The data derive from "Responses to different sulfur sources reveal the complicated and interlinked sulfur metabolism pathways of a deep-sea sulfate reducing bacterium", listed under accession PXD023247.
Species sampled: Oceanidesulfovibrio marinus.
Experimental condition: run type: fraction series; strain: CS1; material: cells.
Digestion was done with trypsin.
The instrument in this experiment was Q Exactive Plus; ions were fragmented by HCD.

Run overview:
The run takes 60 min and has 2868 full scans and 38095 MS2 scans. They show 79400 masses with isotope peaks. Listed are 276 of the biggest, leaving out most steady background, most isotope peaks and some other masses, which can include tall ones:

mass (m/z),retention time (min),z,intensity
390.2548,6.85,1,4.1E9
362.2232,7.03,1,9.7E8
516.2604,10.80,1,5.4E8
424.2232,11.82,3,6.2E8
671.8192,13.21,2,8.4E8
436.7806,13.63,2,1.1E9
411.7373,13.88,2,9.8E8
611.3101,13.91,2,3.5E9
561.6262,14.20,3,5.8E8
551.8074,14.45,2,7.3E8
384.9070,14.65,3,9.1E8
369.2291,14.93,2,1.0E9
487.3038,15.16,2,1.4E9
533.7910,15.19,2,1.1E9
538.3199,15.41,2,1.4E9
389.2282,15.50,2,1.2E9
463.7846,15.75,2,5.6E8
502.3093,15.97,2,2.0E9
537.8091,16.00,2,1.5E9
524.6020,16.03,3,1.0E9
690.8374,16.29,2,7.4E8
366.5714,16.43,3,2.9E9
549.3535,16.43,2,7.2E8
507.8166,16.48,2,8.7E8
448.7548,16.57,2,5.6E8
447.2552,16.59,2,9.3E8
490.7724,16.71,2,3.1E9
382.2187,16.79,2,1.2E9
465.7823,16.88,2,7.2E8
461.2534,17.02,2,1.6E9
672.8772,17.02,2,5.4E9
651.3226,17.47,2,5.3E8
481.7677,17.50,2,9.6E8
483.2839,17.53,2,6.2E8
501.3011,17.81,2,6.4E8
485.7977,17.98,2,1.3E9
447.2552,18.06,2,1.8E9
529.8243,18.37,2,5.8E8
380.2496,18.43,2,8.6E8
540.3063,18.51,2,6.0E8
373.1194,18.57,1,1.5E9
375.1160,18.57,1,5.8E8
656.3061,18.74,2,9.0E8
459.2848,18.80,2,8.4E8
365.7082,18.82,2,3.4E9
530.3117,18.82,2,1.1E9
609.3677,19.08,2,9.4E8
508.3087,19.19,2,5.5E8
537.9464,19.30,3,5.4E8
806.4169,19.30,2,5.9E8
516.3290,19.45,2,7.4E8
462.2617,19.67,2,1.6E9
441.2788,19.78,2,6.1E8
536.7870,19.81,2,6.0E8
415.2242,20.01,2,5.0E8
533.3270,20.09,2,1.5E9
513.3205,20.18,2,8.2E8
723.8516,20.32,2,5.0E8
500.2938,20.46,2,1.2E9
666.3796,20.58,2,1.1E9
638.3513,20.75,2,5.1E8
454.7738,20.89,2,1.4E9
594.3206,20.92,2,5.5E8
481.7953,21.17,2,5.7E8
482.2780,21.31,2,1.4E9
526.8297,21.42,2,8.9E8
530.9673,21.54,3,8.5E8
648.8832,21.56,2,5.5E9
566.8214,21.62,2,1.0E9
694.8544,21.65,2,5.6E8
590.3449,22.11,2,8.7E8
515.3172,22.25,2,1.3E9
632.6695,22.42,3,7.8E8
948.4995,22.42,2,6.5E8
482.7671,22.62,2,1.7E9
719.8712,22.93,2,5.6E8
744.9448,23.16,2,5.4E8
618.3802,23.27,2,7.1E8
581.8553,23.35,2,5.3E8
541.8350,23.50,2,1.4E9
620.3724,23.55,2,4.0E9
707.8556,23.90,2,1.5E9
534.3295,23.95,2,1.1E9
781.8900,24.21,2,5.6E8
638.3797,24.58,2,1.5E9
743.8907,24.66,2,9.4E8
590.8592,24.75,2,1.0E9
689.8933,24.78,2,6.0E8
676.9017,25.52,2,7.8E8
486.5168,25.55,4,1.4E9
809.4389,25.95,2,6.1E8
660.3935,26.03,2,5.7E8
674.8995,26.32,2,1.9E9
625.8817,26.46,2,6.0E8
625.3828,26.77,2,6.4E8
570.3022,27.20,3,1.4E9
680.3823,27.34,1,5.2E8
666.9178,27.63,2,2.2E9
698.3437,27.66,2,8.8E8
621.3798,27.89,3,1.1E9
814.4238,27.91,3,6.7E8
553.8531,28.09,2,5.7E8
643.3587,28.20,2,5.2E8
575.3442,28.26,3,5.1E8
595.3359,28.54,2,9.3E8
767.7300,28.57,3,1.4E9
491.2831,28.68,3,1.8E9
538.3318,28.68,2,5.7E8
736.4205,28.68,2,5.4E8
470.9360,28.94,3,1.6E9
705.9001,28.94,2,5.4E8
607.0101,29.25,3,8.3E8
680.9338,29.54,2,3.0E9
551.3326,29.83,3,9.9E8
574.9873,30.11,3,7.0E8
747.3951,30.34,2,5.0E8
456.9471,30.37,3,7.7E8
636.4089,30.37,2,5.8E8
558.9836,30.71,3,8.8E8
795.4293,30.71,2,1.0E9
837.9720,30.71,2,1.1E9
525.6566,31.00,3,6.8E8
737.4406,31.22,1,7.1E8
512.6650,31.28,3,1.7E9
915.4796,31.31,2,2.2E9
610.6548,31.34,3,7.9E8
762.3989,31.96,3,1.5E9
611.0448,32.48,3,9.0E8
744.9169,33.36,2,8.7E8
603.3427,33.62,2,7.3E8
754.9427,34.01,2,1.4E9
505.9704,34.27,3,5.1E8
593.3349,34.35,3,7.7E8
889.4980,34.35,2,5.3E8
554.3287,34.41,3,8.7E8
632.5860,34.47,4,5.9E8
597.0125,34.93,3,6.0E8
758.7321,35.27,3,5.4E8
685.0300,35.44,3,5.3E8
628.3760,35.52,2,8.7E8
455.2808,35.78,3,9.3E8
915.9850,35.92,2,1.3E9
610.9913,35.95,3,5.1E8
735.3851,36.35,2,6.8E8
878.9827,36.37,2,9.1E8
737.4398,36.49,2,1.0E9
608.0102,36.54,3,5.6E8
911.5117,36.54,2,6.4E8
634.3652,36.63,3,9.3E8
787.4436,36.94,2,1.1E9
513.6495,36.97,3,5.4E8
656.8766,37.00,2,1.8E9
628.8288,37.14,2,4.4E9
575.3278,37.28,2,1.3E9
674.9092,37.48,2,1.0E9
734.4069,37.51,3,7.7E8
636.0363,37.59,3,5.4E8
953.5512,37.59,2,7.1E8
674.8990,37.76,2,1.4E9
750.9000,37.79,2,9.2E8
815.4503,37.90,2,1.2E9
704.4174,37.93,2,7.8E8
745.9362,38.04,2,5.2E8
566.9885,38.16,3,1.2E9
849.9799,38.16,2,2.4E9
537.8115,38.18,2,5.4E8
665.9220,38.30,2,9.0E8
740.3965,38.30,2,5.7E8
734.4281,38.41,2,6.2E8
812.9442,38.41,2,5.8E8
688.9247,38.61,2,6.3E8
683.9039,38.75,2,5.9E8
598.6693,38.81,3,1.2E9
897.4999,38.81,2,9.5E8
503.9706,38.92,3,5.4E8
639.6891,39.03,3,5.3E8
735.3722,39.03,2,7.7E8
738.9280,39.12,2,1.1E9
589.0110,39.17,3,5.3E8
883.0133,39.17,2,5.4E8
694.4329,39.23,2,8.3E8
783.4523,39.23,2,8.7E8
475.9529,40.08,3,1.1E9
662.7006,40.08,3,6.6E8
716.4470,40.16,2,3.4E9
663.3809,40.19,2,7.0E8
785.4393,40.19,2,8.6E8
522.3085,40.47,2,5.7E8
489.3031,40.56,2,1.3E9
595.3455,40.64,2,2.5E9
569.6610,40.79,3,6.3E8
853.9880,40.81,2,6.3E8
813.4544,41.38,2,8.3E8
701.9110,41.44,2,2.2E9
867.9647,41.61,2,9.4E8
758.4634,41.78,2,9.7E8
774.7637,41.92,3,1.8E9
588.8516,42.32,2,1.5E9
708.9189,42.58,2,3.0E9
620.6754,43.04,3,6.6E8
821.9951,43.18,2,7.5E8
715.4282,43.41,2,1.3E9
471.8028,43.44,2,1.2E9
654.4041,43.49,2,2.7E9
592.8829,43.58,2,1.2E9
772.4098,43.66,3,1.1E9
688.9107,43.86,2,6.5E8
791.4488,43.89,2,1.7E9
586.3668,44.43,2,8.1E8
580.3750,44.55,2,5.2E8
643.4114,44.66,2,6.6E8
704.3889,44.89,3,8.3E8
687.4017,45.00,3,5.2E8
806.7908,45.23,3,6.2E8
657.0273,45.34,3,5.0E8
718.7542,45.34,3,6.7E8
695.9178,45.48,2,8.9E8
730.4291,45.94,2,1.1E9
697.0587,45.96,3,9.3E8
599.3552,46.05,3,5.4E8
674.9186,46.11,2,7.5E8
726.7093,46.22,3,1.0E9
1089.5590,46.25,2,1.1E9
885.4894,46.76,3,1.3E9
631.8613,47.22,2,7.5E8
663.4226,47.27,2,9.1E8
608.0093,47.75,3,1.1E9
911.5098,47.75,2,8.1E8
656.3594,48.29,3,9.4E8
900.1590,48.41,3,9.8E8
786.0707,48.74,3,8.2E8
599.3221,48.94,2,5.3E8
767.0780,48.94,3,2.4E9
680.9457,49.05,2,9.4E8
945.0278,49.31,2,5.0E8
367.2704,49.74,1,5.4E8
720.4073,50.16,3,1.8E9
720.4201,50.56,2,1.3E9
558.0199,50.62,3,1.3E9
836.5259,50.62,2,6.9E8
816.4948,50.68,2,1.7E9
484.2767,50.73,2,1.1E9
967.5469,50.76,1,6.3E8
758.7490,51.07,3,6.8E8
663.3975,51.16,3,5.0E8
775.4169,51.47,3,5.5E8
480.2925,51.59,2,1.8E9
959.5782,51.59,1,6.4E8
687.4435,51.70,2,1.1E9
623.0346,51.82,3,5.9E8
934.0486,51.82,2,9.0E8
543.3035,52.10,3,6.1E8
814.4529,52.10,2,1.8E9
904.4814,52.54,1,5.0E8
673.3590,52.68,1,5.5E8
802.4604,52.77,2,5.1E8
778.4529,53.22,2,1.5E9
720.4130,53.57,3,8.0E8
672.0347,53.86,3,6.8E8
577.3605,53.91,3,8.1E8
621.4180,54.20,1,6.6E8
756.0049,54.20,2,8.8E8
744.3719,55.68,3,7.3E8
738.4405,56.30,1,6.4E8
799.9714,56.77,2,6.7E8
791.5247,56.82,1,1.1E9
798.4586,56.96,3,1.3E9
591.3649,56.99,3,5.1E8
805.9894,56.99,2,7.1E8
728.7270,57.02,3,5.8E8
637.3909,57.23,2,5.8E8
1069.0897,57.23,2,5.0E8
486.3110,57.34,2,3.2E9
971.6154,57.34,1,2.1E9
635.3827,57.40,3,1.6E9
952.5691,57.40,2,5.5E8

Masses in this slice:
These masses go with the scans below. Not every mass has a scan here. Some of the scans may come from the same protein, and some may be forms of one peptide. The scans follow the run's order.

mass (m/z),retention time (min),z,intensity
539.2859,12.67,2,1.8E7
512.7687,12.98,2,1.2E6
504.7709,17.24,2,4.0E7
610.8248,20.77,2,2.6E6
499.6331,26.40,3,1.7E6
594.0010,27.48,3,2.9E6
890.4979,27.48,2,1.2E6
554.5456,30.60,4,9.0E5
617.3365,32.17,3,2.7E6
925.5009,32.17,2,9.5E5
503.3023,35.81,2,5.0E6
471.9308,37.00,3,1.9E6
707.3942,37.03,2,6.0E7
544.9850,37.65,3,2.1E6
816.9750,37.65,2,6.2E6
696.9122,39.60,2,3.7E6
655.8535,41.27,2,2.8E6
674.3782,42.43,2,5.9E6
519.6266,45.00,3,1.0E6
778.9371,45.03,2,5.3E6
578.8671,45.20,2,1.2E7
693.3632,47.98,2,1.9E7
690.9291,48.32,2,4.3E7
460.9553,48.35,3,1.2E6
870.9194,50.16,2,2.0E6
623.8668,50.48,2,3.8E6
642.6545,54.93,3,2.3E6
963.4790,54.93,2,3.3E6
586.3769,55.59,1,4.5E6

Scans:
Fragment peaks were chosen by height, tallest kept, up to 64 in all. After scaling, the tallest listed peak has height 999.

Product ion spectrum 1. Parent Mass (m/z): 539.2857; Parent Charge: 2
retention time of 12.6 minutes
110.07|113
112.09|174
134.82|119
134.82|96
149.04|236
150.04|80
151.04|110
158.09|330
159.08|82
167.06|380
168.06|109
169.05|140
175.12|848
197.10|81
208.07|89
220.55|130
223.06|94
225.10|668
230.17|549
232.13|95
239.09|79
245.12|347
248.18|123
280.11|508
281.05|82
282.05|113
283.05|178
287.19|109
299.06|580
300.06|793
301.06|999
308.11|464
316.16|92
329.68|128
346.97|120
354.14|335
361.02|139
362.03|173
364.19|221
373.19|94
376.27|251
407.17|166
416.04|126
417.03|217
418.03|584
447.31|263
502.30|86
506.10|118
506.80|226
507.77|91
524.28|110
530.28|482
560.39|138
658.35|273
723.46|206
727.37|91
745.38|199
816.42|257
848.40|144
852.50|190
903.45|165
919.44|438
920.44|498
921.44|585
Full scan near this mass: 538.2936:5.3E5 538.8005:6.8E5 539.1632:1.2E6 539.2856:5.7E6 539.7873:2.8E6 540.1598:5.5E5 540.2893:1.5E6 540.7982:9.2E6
Candidate: [TMT6plex]-GGWQSASR, 99%
Peaks accounted for:
175.12 → y1
287.19 → b1
658.35 → b4
745.38 → b5
816.42 → b6
903.45 → b7
158.09 → y1-17
245.12 → y2-17
316.16 → y3-17
727.37 → b5-18
502.30 → a3
112.09 → imm. R-17
230.17 → tag ion

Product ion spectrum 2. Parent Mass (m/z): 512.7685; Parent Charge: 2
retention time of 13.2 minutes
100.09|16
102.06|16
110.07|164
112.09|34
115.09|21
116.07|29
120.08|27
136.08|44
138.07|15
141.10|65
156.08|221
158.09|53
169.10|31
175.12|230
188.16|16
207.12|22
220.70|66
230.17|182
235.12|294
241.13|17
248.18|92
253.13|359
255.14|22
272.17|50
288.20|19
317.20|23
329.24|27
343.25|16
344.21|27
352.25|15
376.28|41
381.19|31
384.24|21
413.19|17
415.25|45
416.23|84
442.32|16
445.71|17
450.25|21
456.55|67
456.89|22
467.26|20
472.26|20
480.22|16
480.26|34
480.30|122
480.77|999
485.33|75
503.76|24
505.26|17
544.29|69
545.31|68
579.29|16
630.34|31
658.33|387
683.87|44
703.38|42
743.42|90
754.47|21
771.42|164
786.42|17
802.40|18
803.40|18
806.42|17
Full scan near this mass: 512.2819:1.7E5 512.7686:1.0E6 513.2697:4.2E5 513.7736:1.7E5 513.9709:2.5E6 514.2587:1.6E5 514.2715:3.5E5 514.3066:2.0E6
Candidate: [TMT6plex]-LSDSAM[Oxidation]R, 90%
Peaks accounted for:
175.12 → y1
343.25 → b1
545.31 → b3
703.38 → b5
158.09 → y1-17
416.23 → y4-64
786.42 → b6-64
480.77 → p-64^2
503.76 → p-18^2
112.09 → imm. R-17
230.17 → tag ion

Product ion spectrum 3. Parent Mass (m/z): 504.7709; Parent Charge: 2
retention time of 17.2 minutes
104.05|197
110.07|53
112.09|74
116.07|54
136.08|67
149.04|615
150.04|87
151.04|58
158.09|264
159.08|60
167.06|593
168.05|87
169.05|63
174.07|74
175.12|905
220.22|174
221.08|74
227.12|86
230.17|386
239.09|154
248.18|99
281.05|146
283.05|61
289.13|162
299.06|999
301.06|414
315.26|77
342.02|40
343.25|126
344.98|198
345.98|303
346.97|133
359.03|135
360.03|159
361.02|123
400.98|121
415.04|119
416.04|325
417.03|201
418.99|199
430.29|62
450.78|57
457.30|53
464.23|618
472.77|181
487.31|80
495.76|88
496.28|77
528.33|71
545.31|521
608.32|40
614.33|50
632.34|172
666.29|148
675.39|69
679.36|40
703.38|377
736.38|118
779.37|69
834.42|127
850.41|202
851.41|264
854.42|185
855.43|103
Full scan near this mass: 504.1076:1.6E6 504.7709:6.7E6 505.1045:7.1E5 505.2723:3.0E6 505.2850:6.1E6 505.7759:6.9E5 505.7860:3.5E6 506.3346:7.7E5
Relative to scan 2, the neutral mass is about 16.00 Da lighter. The peaks in common include that scan's b1, b3, b5 and y1.
Candidate: [TMT6plex]-LSDSAMR, 99%
Peaks accounted for:
175.12 → y1
464.23 → y4
666.29 → y6
343.25 → b1
430.29 → b2
545.31 → b3
632.34 → b4
703.38 → b5
834.42 → b6
158.09 → y1-17
289.13 → y2-17
614.33 → b4-18
315.26 → a1
675.39 → a5
495.76 → p-18^2
104.05 → imm. M
112.09 → imm. R-17
230.17 → tag ion

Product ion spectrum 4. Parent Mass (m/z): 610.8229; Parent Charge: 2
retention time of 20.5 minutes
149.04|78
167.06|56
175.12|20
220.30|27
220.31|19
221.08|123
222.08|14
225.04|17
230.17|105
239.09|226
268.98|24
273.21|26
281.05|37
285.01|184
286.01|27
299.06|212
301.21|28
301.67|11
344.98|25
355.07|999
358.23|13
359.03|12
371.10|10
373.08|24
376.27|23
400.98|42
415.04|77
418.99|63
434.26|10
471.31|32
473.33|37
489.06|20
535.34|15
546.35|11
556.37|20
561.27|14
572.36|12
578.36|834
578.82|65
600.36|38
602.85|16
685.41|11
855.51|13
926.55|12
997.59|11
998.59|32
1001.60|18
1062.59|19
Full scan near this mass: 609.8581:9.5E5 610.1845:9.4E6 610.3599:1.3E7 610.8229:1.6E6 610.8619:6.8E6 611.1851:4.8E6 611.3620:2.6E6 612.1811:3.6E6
Candidate: unassigned

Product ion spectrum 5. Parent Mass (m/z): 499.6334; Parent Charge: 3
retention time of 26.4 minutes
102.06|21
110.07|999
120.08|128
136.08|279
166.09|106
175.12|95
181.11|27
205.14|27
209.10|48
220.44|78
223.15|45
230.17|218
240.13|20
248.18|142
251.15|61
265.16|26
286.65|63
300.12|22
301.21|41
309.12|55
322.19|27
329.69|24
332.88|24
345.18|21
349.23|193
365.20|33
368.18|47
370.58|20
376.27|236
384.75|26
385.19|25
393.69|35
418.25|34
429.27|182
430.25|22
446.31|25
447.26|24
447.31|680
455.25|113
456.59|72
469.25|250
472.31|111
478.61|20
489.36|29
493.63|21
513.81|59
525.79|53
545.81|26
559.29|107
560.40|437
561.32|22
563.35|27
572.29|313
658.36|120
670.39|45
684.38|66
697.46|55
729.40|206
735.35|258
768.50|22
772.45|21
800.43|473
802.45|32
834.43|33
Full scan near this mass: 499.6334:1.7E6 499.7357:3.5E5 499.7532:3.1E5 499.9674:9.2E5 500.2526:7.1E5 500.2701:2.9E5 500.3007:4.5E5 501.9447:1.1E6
Candidate: [TMT6plex]-AEEVAAHLAK[TMT6plex], 99%
Peaks accounted for:
376.27 → y1
447.31 → y2
560.40 → y3
697.46 → y4
349.23 → y4^2
384.75 → y5^2
301.21 → b1
430.25 → b2
559.29 → b3
658.36 → b4
729.40 → b5
800.43 → b6
469.25 → b7^2
525.79 → b8^2
561.32 → b9^2
493.63 → p-18^3
181.11 → internal AH-28
209.10 → internal AH
223.15 → internal HL-28
251.15 → internal HL
322.19 → internal AHL
102.06 → imm. E
110.07 → imm. H
230.17 → tag ion

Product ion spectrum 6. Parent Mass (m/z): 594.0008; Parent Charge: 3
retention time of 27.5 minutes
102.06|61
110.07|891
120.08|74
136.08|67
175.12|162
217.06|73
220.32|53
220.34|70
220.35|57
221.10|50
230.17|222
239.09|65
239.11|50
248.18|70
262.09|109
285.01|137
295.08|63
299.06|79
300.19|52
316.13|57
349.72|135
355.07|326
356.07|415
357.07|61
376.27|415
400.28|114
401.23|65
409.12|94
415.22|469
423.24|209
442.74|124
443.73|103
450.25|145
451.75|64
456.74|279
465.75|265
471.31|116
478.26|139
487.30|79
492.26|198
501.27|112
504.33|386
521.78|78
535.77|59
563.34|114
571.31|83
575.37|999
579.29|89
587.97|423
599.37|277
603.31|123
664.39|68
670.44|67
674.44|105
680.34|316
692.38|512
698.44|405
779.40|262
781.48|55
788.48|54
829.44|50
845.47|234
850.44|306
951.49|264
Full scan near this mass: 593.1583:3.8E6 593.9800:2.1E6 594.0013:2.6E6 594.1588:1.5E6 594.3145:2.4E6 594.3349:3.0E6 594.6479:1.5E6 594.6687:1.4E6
Candidate: [TMT6plex]-LQQVM[Oxidation]M[Oxidation]NVAQK[TMT6plex], 99%
Peaks accounted for:
376.27 → y1
504.33 → y2
575.37 → y3
674.44 → y4
788.48 → y5
471.31 → b2
599.37 → b3
698.44 → b4
845.47 → b5
487.30 → y2-17
781.48 → b5-64
670.44 → a4
409.12 → internal M[Oxidation]M[Oxidation]N
230.17 → tag ion

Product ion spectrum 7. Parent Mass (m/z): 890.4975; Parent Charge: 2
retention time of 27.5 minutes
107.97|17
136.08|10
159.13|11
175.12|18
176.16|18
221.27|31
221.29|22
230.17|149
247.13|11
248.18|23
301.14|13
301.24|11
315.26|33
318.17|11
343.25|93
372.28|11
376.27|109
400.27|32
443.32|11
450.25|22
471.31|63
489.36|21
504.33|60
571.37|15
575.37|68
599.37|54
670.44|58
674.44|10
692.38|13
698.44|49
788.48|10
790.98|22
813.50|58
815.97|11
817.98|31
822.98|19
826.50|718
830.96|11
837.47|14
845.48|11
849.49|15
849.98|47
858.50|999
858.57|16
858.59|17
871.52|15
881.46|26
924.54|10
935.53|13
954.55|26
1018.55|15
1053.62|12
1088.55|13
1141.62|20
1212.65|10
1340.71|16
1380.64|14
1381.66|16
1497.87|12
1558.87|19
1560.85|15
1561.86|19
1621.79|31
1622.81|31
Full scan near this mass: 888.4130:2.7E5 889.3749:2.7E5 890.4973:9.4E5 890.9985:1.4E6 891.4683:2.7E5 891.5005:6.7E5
The same neutral mass as scan 6, at another charge and at about the same time. Recurring here: scan 6's b3, b4, b5, y1, y2, y3, y4 and y5.
Candidate: [TMT6plex]-LQQVM[Oxidation]M[Oxidation]NVAQK[TMT6plex], 99%
Peaks accounted for:
376.27 → y1
504.33 → y2
575.37 → y3
674.44 → y4
788.48 → y5
343.25 → b1
471.31 → b2
599.37 → b3
698.44 → b4
845.48 → b5
871.52 → y6-64
1018.55 → y7-64
1088.55 → b7-18
1141.62 → b8-64
1212.65 → b9-64
315.26 → a1
443.32 → a2
571.37 → a3
670.44 → a4
858.50 → p-64^2
230.17 → tag ion

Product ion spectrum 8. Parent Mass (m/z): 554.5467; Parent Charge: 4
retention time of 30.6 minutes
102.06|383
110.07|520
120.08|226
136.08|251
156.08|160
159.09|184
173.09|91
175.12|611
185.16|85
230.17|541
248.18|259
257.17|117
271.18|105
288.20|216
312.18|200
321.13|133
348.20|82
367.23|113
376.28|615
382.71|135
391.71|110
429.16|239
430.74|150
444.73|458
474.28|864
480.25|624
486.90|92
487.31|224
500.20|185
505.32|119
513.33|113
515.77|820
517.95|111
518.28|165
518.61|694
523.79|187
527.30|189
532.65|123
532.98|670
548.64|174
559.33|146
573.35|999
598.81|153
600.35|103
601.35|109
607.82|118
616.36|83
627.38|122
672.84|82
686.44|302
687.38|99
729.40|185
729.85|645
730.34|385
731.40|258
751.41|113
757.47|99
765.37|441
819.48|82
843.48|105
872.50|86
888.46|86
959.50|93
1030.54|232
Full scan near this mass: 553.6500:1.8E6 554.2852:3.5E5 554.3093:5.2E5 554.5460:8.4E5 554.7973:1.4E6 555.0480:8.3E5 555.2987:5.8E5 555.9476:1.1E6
Candidate: [TMT6plex]-HAANAGHAAPSEDALVWIR, 99%
Peaks accounted for:
175.12 → y1
288.20 → y2
474.28 → y3
573.35 → y4
686.44 → y5
757.47 → y6
872.50 → y7
367.23 → b1
312.18 → b4^2
751.41 → b6
888.46 → b7
444.73 → b7^2
959.50 → b8
480.25 → b8^2
1030.54 → b9
515.77 → b9^2
607.82 → b11^2
729.85 → b13^2
486.90 → b13^3
765.37 → b14^2
271.18 → y2-17
598.81 → b11-18^2
429.16 → internal PSED
500.20 → internal PSEDA
102.06 → imm. E
110.07 → imm. H
159.09 → imm. W
230.17 → tag ion

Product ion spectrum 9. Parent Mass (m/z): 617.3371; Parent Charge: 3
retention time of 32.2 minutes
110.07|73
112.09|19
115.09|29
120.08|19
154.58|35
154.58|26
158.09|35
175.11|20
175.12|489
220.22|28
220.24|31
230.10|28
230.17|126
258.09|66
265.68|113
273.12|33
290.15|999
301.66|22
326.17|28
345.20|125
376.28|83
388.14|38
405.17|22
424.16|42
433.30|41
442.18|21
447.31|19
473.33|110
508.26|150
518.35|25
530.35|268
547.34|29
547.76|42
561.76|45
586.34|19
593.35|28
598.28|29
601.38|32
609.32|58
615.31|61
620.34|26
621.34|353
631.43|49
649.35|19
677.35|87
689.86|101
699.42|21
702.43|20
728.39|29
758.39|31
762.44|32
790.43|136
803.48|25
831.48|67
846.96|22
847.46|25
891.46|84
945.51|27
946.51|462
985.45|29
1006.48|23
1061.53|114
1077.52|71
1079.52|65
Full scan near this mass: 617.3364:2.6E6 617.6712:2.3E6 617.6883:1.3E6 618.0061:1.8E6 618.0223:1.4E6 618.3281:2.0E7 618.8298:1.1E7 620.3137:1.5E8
Candidate: [TMT6plex]-SLSC[Carbamidomethyl]IPC[Carbamidomethyl]TTAPGK[TMT6plex], 95%
Peaks accounted for:
376.28 → y1
433.30 → y2
530.35 → y3
265.68 → y3^2
601.38 → y4
702.43 → y5
803.48 → y6
677.35 → b4
790.43 → b5
945.51 → y7-18
649.35 → a4
762.44 → a5
230.17 → tag ion
Probable second peptide in the scan: [TMT6plex]-DYLPLDDR [z=2] - y1 175.12, y2 290.15, y3 405.17, b2 508.26, y5 615.31, b3 621.34, y6 728.39, b5 831.48, y7 891.46, b6 946.51, b7 1061.53

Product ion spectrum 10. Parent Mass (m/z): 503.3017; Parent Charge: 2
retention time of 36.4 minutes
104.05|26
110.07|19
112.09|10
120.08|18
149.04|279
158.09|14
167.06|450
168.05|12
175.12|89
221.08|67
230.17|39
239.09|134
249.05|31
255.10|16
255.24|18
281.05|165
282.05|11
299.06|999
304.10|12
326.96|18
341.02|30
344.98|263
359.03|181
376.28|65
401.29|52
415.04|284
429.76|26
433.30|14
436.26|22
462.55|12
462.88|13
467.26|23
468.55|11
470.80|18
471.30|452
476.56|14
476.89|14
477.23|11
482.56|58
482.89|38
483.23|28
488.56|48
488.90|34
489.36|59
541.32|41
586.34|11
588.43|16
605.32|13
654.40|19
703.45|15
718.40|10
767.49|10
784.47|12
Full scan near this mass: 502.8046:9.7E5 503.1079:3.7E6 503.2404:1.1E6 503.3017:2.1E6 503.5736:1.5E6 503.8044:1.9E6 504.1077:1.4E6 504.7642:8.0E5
Candidate: unassigned

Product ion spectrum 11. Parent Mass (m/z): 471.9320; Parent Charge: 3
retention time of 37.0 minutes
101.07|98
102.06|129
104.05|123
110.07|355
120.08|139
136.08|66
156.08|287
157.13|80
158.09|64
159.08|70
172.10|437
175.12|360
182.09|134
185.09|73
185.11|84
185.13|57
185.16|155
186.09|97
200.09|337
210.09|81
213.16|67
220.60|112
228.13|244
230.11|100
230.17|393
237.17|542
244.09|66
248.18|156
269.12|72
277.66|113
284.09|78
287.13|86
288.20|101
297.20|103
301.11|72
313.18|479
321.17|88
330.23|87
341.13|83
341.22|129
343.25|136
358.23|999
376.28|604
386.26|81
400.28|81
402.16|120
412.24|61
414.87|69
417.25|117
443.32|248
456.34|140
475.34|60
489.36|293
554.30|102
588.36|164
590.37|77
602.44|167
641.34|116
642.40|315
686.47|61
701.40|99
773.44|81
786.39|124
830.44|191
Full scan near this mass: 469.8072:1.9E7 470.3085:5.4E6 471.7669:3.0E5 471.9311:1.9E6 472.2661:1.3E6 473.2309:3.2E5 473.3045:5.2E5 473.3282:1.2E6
Candidate: [TMT6plex]-LLAN[Deamidated]MSHELR, 85%
Peaks accounted for:
175.12 → y1
288.20 → y2
417.25 → y3
554.30 → y4
277.66 → y4^2
641.34 → y5
321.17 → y5^2
343.25 → b1
456.34 → b2
642.40 → b4
773.44 → b5
158.09 → y1-17
102.06 → imm. E
104.05 → imm. M
110.07 → imm. H
230.17 → tag ion

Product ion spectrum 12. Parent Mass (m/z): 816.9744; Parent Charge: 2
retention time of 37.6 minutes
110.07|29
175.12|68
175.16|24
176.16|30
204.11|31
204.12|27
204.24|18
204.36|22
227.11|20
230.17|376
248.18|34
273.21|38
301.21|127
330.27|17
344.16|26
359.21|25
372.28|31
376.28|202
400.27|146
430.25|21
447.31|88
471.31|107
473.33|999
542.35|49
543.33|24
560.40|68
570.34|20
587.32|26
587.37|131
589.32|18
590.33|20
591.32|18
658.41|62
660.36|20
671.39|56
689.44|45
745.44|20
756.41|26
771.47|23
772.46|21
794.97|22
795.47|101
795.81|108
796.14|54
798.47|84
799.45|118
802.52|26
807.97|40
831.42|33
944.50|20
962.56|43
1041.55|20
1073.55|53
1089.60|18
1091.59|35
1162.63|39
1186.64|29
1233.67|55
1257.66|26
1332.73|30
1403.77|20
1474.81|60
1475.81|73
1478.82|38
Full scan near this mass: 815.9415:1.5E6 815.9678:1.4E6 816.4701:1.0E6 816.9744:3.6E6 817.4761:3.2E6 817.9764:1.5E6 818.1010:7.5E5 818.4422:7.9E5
Candidate: [TMT6plex]-AVAAEC[Carbamidomethyl]LELAK[TMT6plex], 99%
Peaks accounted for:
376.28 → y1
447.31 → y2
560.40 → y3
689.44 → y4
802.52 → y5
962.56 → y6
1091.59 → y7
1162.63 → y8
1233.67 → y9
1332.73 → y10
301.21 → b1
400.27 → b2
471.31 → b3
542.35 → b4
671.39 → b5
831.42 → b6
944.50 → b7
1073.55 → b8
1186.64 → b9
1257.66 → b10
273.21 → a1
372.28 → a2
230.17 → tag ion

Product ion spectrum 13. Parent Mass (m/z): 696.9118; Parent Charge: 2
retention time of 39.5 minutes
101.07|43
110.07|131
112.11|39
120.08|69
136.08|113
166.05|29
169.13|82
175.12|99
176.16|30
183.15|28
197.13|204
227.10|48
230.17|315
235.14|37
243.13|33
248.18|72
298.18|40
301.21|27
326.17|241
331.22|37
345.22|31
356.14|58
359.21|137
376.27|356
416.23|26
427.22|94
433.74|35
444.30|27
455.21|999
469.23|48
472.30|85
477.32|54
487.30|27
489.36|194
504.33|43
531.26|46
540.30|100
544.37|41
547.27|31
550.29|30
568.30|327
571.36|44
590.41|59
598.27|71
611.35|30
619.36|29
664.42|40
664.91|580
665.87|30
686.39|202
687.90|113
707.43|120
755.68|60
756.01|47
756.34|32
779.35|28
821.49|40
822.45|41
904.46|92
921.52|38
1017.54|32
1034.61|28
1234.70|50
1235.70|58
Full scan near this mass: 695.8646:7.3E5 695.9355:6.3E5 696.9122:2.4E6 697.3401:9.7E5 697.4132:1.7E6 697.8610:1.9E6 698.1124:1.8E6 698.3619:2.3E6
Candidate: [TMT6plex]-EIVDW[Dioxidation]IK[TMT6plex], 90%
Peaks accounted for:
376.27 → y1
489.36 → y2
707.43 → y3
822.45 → y4
921.52 → y5
1034.61 → y6
359.21 → b1
472.30 → b2
571.36 → b3
686.39 → b4
904.46 → b5
1017.54 → b6
331.22 → a1
444.30 → a2
687.90 → p-18^2
230.17 → tag ion

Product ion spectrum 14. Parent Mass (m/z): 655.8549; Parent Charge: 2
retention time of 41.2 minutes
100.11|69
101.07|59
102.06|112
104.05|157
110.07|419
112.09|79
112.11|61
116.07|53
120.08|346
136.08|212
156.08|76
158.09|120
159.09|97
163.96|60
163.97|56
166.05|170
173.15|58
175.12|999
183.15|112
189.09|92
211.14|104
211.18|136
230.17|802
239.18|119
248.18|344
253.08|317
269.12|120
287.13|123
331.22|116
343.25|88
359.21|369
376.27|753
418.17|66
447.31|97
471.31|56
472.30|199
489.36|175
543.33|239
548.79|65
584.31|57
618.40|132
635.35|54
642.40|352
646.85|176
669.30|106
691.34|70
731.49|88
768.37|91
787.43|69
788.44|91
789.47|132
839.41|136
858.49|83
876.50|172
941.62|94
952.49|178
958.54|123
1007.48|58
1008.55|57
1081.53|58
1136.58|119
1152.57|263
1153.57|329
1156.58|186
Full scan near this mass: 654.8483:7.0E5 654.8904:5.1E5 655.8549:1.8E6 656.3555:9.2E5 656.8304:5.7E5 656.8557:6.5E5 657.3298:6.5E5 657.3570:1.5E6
Candidate: [TMT6plex]-ELAVFSMER, 99%
Peaks accounted for:
175.12 → y1
669.30 → y5
768.37 → y6
839.41 → y7
952.49 → y8
359.21 → b1
472.30 → b2
543.33 → b3
642.40 → b4
789.47 → b5
876.50 → b6
1136.58 → b8
158.09 → y1-17
287.13 → y2-17
418.17 → y3-17
858.49 → b6-18
331.22 → a1
646.85 → p-18^2
102.06 → imm. E
104.05 → imm. M
112.09 → imm. R-17
120.08 → imm. F
230.17 → tag ion

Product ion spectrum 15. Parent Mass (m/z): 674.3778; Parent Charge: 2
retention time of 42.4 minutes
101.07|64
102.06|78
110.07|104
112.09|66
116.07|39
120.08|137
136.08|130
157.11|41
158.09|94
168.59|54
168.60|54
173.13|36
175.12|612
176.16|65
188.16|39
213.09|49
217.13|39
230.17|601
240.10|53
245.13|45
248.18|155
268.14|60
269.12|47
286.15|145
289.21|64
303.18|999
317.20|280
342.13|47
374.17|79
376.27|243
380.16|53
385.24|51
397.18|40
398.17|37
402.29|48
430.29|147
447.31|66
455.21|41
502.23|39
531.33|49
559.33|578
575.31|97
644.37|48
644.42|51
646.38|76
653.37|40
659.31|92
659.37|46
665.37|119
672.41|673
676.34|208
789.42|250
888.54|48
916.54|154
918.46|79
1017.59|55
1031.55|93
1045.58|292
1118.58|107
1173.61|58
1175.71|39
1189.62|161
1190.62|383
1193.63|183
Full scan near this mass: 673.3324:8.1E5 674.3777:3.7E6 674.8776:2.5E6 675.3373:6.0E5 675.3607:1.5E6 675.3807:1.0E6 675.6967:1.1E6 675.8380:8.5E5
Candidate: [TMT6plex]-SLELPFEQR, 99%
Peaks accounted for:
175.12 → y1
303.18 → y2
676.34 → y5
789.42 → y6
918.46 → y7
1031.55 → y8
317.20 → b1
430.29 → b2
559.33 → b3
672.41 → b4
916.54 → b6
1045.58 → b7
157.11 → y1-18
158.09 → y1-17
286.15 → y2-17
659.31 → y5-17
289.21 → a1
402.29 → a2
531.33 → a3
888.54 → a6
1017.59 → a7
665.37 → p-18^2
217.13 → internal PF-28
245.13 → internal PF
374.17 → internal PFE
502.23 → internal PFEQ
101.07 → imm. Q
102.06 → imm. E
112.09 → imm. R-17
120.08 → imm. F
230.17 → tag ion

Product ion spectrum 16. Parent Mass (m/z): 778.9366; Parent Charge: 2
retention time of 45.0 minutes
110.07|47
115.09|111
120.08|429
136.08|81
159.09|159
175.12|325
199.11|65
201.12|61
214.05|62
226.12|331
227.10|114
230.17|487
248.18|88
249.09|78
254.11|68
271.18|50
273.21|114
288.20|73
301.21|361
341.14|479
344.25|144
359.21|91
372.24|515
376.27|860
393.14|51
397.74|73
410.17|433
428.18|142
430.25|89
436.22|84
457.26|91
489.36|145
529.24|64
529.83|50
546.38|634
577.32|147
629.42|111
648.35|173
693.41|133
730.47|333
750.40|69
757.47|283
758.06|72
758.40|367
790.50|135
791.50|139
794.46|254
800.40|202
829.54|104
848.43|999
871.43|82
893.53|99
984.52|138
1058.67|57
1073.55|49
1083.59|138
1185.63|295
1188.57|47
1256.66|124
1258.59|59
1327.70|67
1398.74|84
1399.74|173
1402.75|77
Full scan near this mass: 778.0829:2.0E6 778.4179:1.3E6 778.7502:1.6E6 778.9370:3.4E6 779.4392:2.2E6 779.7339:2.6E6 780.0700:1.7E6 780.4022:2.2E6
Against scan 8, the neutral mass is about 658.30 Da lighter. Shared peaks include that scan's y1, y2 and y6. Shifted by that mass: scan 8's b8 to 301.21 (b1 here), b9 to 372.24 (b2 here).
Candidate: [TMT6plex]-AAPSEDALVWIR, 99%
Peaks accounted for:
175.12 → y1
288.20 → y2
757.47 → y6
1185.63 → y10
1256.66 → y11
301.21 → b1
372.24 → b2
800.40 → b6
871.43 → b7
984.52 → b8
1083.59 → b9
271.18 → y2-17
457.26 → y3-17
273.21 → a1
344.25 → a2
159.09 → imm. W
230.17 → tag ion

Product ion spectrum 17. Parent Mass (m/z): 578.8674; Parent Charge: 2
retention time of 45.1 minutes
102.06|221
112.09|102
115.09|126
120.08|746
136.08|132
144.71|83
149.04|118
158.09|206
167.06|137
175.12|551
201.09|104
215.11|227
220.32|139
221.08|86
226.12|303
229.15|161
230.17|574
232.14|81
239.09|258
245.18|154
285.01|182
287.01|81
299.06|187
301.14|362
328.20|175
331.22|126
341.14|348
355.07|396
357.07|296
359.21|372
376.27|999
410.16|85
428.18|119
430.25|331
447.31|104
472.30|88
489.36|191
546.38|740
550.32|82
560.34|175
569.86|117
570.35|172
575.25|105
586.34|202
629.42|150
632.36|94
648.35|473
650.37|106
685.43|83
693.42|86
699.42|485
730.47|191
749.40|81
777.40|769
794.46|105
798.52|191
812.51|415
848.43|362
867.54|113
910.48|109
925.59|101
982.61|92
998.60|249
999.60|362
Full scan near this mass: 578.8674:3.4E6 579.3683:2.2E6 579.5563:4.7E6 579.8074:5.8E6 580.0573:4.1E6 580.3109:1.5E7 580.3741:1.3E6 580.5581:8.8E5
Candidate: [TMT6plex]-ELNLLLGR, 99%
Peaks accounted for:
175.12 → y1
232.14 → y2
685.43 → y6
798.52 → y7
359.21 → b1
472.30 → b2
586.34 → b3
699.42 → b4
812.51 → b5
925.59 → b6
982.61 → b7
158.09 → y1-17
215.11 → y2-17
328.20 → y3-17
331.22 → a1
569.86 → p-18^2
570.35 → p-17^2
102.06 → imm. E
112.09 → imm. R-17
230.17 → tag ion
Probable second peptide in the scan: [TMT6plex]-EAFAEAPQDSFVTM[Oxidation]GIK[TMT6plex] [z=4] - y1 376.27, b2 430.25, y2 489.36, y3 546.38, b4 648.35, y4 693.42, b5 777.40, y5 794.46, b6 848.43

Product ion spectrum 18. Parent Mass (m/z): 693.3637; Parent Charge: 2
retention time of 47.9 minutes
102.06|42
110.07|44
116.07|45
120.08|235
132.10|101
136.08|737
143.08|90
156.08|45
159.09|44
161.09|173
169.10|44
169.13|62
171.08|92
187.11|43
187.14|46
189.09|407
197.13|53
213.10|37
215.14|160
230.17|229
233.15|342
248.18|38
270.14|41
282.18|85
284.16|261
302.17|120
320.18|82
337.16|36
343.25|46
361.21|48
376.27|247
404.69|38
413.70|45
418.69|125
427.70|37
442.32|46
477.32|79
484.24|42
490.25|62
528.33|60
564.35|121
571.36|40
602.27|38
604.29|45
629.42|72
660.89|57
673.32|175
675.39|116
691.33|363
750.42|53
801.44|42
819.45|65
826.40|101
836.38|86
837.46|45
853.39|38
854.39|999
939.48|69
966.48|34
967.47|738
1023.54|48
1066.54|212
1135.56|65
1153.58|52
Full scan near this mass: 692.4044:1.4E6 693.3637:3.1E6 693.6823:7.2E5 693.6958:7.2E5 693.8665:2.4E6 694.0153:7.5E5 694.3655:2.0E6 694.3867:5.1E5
Candidate: [TMT6plex]-MEGGSYLVSTL, 99%
Peaks accounted for:
132.10 → y1
233.15 → y2
320.18 → y3
361.21 → b1
490.25 → b2
604.29 → b4
691.33 → b5
854.39 → b6
967.47 → b7
1066.54 → b8
1153.58 → b9
215.14 → y2-18
302.17 → y3-18
673.32 → b5-18
836.38 → b6-18
1135.56 → b9-18
826.40 → a6
939.48 → a7
161.09 → internal ST-28
169.10 → internal VS-18
171.08 → internal ST-18
187.11 → internal VS
189.09 → internal ST
102.06 → imm. E
136.08 → imm. Y
230.17 → tag ion

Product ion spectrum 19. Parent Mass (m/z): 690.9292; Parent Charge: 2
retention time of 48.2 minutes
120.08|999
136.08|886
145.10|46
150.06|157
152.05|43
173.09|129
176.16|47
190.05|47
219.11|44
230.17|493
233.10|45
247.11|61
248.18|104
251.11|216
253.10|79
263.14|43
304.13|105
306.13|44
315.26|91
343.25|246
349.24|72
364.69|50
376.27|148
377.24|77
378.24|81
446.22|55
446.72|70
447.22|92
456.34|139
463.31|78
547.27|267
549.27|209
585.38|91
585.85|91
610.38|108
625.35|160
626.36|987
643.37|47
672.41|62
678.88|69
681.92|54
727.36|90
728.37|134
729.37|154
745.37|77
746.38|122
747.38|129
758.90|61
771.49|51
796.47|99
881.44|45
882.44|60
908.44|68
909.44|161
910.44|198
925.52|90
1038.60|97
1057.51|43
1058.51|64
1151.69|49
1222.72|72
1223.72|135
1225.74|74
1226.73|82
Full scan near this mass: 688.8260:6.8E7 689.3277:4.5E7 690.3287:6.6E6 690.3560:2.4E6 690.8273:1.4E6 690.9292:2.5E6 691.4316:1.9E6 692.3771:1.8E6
Candidate: [TMT6plex]-LIESVFSK[TMT6plex], 99%
Peaks accounted for:
376.27 → y1
463.31 → y2
610.38 → y3
796.47 → y5
925.52 → y6
1038.60 → y7
343.25 → b1
456.34 → b2
585.38 → b3
672.41 → b4
771.49 → b5
315.26 → a1
681.92 → p-18^2
120.08 → imm. F
230.17 → tag ion

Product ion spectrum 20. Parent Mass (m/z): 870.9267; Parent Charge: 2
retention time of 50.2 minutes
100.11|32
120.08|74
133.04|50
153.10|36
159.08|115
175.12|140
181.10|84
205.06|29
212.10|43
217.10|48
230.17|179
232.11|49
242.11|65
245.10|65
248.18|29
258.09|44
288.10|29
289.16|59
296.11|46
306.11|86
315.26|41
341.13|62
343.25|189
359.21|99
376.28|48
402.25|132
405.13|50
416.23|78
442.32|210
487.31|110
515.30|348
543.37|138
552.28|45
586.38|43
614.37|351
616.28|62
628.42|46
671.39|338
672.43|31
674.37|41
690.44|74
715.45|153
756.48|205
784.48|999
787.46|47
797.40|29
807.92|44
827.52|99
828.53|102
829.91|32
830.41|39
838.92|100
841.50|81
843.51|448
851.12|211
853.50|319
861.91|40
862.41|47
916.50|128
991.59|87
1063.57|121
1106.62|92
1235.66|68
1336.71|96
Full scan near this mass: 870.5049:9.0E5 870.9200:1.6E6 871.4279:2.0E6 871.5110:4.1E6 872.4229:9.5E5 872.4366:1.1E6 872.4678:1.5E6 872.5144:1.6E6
Candidate: not identified

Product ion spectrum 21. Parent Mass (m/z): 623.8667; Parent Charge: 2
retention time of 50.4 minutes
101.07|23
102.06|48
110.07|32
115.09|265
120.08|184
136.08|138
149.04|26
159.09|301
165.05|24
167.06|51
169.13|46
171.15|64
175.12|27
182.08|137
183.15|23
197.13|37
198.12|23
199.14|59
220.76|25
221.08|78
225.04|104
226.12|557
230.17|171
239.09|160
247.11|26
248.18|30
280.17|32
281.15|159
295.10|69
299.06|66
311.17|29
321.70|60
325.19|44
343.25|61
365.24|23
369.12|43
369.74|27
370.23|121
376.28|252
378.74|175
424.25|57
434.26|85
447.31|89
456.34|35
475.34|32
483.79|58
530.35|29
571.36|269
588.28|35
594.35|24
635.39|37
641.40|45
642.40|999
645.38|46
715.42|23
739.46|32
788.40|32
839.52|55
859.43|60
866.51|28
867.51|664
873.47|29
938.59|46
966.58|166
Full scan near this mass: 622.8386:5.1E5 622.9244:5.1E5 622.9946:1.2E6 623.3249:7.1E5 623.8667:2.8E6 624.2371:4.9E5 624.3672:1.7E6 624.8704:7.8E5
Candidate: [TMT6plex]-LLDAPQVVY, 99%
Peaks accounted for:
182.08 → y1
281.15 → y2
343.25 → b1
456.34 → b2
571.36 → b3
642.40 → b4
739.46 → b5
867.51 → b6
966.58 → b7
839.52 → a6
938.59 → a7
325.19 → internal PQV
424.25 → internal PQVV
101.07 → imm. Q
136.08 → imm. Y
230.17 → tag ion

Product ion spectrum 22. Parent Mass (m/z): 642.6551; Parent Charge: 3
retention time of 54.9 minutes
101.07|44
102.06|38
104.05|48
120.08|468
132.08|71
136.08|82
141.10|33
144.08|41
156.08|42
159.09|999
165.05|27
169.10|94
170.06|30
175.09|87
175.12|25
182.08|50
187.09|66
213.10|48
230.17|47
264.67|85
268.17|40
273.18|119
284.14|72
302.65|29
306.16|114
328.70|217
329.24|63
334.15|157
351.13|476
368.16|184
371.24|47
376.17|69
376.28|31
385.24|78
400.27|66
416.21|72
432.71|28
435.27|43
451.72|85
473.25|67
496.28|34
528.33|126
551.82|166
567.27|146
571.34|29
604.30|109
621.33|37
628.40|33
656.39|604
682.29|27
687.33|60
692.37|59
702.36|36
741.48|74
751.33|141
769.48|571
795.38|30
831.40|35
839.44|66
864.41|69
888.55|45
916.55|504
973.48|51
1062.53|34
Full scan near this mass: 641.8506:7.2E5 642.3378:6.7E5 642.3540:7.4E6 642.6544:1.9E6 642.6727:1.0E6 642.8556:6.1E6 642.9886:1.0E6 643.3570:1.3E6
Candidate: [TMT6plex]-NEMM[Oxidation]LPAVLDPWAGH, 95%
Peaks accounted for:
156.08 → y1
213.10 → y2
284.14 → y3
567.27 → y5
682.29 → y6
795.38 → y7
1062.53 → y10
473.25 → b2
604.30 → b3
751.33 → b4
864.41 → b5
687.33 → b4-64
268.17 → internal PAV
496.28 → internal PAVLD
102.06 → imm. E
104.05 → imm. M
159.09 → imm. W
230.17 → tag ion

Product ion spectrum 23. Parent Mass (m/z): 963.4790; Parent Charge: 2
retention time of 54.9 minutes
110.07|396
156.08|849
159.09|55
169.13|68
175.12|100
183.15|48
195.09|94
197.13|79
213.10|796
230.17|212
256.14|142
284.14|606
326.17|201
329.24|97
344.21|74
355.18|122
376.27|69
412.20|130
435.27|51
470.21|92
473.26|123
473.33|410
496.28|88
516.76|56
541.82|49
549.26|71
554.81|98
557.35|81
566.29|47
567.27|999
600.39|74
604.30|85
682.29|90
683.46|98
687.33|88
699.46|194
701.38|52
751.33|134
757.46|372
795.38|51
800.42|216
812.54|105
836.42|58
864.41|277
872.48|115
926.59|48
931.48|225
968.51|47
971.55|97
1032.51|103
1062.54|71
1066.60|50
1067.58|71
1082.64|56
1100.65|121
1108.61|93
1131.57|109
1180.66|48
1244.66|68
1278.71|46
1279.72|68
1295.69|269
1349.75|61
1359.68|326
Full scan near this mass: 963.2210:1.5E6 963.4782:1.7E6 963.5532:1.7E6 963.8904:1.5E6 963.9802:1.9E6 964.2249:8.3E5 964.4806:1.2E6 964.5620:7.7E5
The same neutral mass as scan 22, in a different charge state and at about the same time. The peaks in common include scan 22's b5, y1, y2, y3, y5, y6, y7 and y10.
Candidate: [TMT6plex]-NEMM[Oxidation]LPAVLDPWAGH, 98%
Peaks accounted for:
156.08 → y1
213.10 → y2
284.14 → y3
470.21 → y4
567.27 → y5
682.29 → y6
795.38 → y7
1062.54 → y10
344.21 → b1
473.26 → b2
604.30 → b3
751.33 → b4
864.41 → b5
1032.51 → b7
1131.57 → b8
1244.66 → b9
1359.68 → b10
195.09 → y2-18
687.33 → b4-64
800.42 → b5-64
968.51 → b7-64
1067.58 → b8-64
1180.66 → b9-64
1295.69 → b10-64
836.42 → a5
931.48 → p-64^2
326.17 → internal LDP
355.18 → internal PWA
412.20 → internal PWAG
496.28 → internal PAVLD
110.07 → imm. H
159.09 → imm. W
230.17 → tag ion

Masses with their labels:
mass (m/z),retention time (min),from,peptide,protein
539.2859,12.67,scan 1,[TMT6plex]-GGWQSASR,Electron transfer flavoprotein subunit beta (A0A6P1ZL71)
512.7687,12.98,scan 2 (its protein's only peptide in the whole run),[TMT6plex]-LSDSAM[Oxidation]R,ABC transporter ATP-binding protein (A0A6P1ZCY3) (rests on one peptide)
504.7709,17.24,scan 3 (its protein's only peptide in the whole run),[TMT6plex]-LSDSAMR,ABC transporter ATP-binding protein (A0A6P1ZCY3) (rests on one peptide)
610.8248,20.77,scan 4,unassigned,-
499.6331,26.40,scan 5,[TMT6plex]-AEEVAAHLAK[TMT6plex],Electron transfer flavoprotein subunit beta (A0A6P1ZL71)
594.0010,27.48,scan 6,[TMT6plex]-LQQVM[Oxidation]M[Oxidation]NVAQK[TMT6plex],Electron transfer flavoprotein subunit beta (A0A6P1ZL71)
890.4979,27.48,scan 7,[TMT6plex]-LQQVM[Oxidation]M[Oxidation]NVAQK[TMT6plex],Electron transfer flavoprotein subunit beta (A0A6P1ZL71)
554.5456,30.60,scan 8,[TMT6plex]-HAANAGHAAPSEDALVWIR,histidine kinase (A0A6P1ZDN6)
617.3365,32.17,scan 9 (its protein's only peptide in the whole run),[TMT6plex]-SLSC[Carbamidomethyl]IPC[Carbamidomethyl]TTAPGK[TMT6plex],Phosphoadenosine phosphosulfate reductase (A0A6P1ZBB9) (rests on one peptide)
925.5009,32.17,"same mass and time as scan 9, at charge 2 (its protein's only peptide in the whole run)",[TMT6plex]-SLSC[Carbamidomethyl]IPC[Carbamidomethyl]TTAPGK[TMT6plex],Phosphoadenosine phosphosulfate reductase (A0A6P1ZBB9) (rests on one peptide)
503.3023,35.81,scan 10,unassigned,-
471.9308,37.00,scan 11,[TMT6plex]-LLAN[Deamidated]MSHELR,histidine kinase (A0A6P1ZDN6)
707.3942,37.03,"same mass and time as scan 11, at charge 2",[TMT6plex]-LLAN[Deamidated]MSHELR,histidine kinase (A0A6P1ZDN6)
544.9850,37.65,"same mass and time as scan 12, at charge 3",[TMT6plex]-AVAAEC[Carbamidomethyl]LELAK[TMT6plex],radA
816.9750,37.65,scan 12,[TMT6plex]-AVAAEC[Carbamidomethyl]LELAK[TMT6plex],radA
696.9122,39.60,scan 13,[TMT6plex]-EIVDW[Dioxidation]IK[TMT6plex],Electron transfer flavoprotein subunit beta (A0A6P1ZL71)
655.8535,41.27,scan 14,[TMT6plex]-ELAVFSMER,radA
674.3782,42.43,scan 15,[TMT6plex]-SLELPFEQR,histidine kinase (A0A6P1ZDN6)
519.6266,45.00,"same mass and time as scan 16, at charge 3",[TMT6plex]-AAPSEDALVWIR,histidine kinase (A0A6P1ZDN6)
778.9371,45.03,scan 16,[TMT6plex]-AAPSEDALVWIR,histidine kinase (A0A6P1ZDN6)
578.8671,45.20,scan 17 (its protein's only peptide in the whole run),[TMT6plex]-ELNLLLGR,FadR family transcriptional regulator (A0ABX6NL13) (rests on one peptide)
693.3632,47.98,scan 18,[TMT6plex]-MEGGSYLVSTL,Electron transfer flavoprotein subunit beta (A0A6P1ZL71)
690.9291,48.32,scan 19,[TMT6plex]-LIESVFSK[TMT6plex],histidine kinase (A0A6P1ZDN6)
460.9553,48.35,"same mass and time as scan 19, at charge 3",[TMT6plex]-LIESVFSK[TMT6plex],histidine kinase (A0A6P1ZDN6)
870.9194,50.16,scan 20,unassigned,-
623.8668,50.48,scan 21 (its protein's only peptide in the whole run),[TMT6plex]-LLDAPQVVY,precorrin-2 dehydrogenase (A0ABX6NC53) (rests on one peptide)
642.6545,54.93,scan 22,[TMT6plex]-NEMM[Oxidation]LPAVLDPWAGH,Electron transfer flavoprotein subunit beta (A0A6P1ZL71)
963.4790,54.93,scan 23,[TMT6plex]-NEMM[Oxidation]LPAVLDPWAGH,Electron transfer flavoprotein subunit beta (A0A6P1ZL71)
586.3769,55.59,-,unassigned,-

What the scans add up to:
- Scans 1, 5, 6, 7, 13, 18, 22 and 23: 6 peptides of Electron transfer flavoprotein subunit beta (DQK91_00990, A0A6P1ZL71). These scans cover residues 32-46, 74-84, 102-111, 128-135, 174-184 and 260-266 of its 267 residues.
- Scans 8, 11, 15, 16 and 19: 5 peptides of histidine kinase (DQK91_14385, A0A6P1ZDN6). These scans cover residues 160-169, 238-245, 307-325 and 392-400 of its 403 residues.
- Scans 12 and 14: 2 peptides of DNA repair protein RadA (radA, A0A6P1ZJL0). These scans cover residues 202-212 and 269-277 of its 458 residues.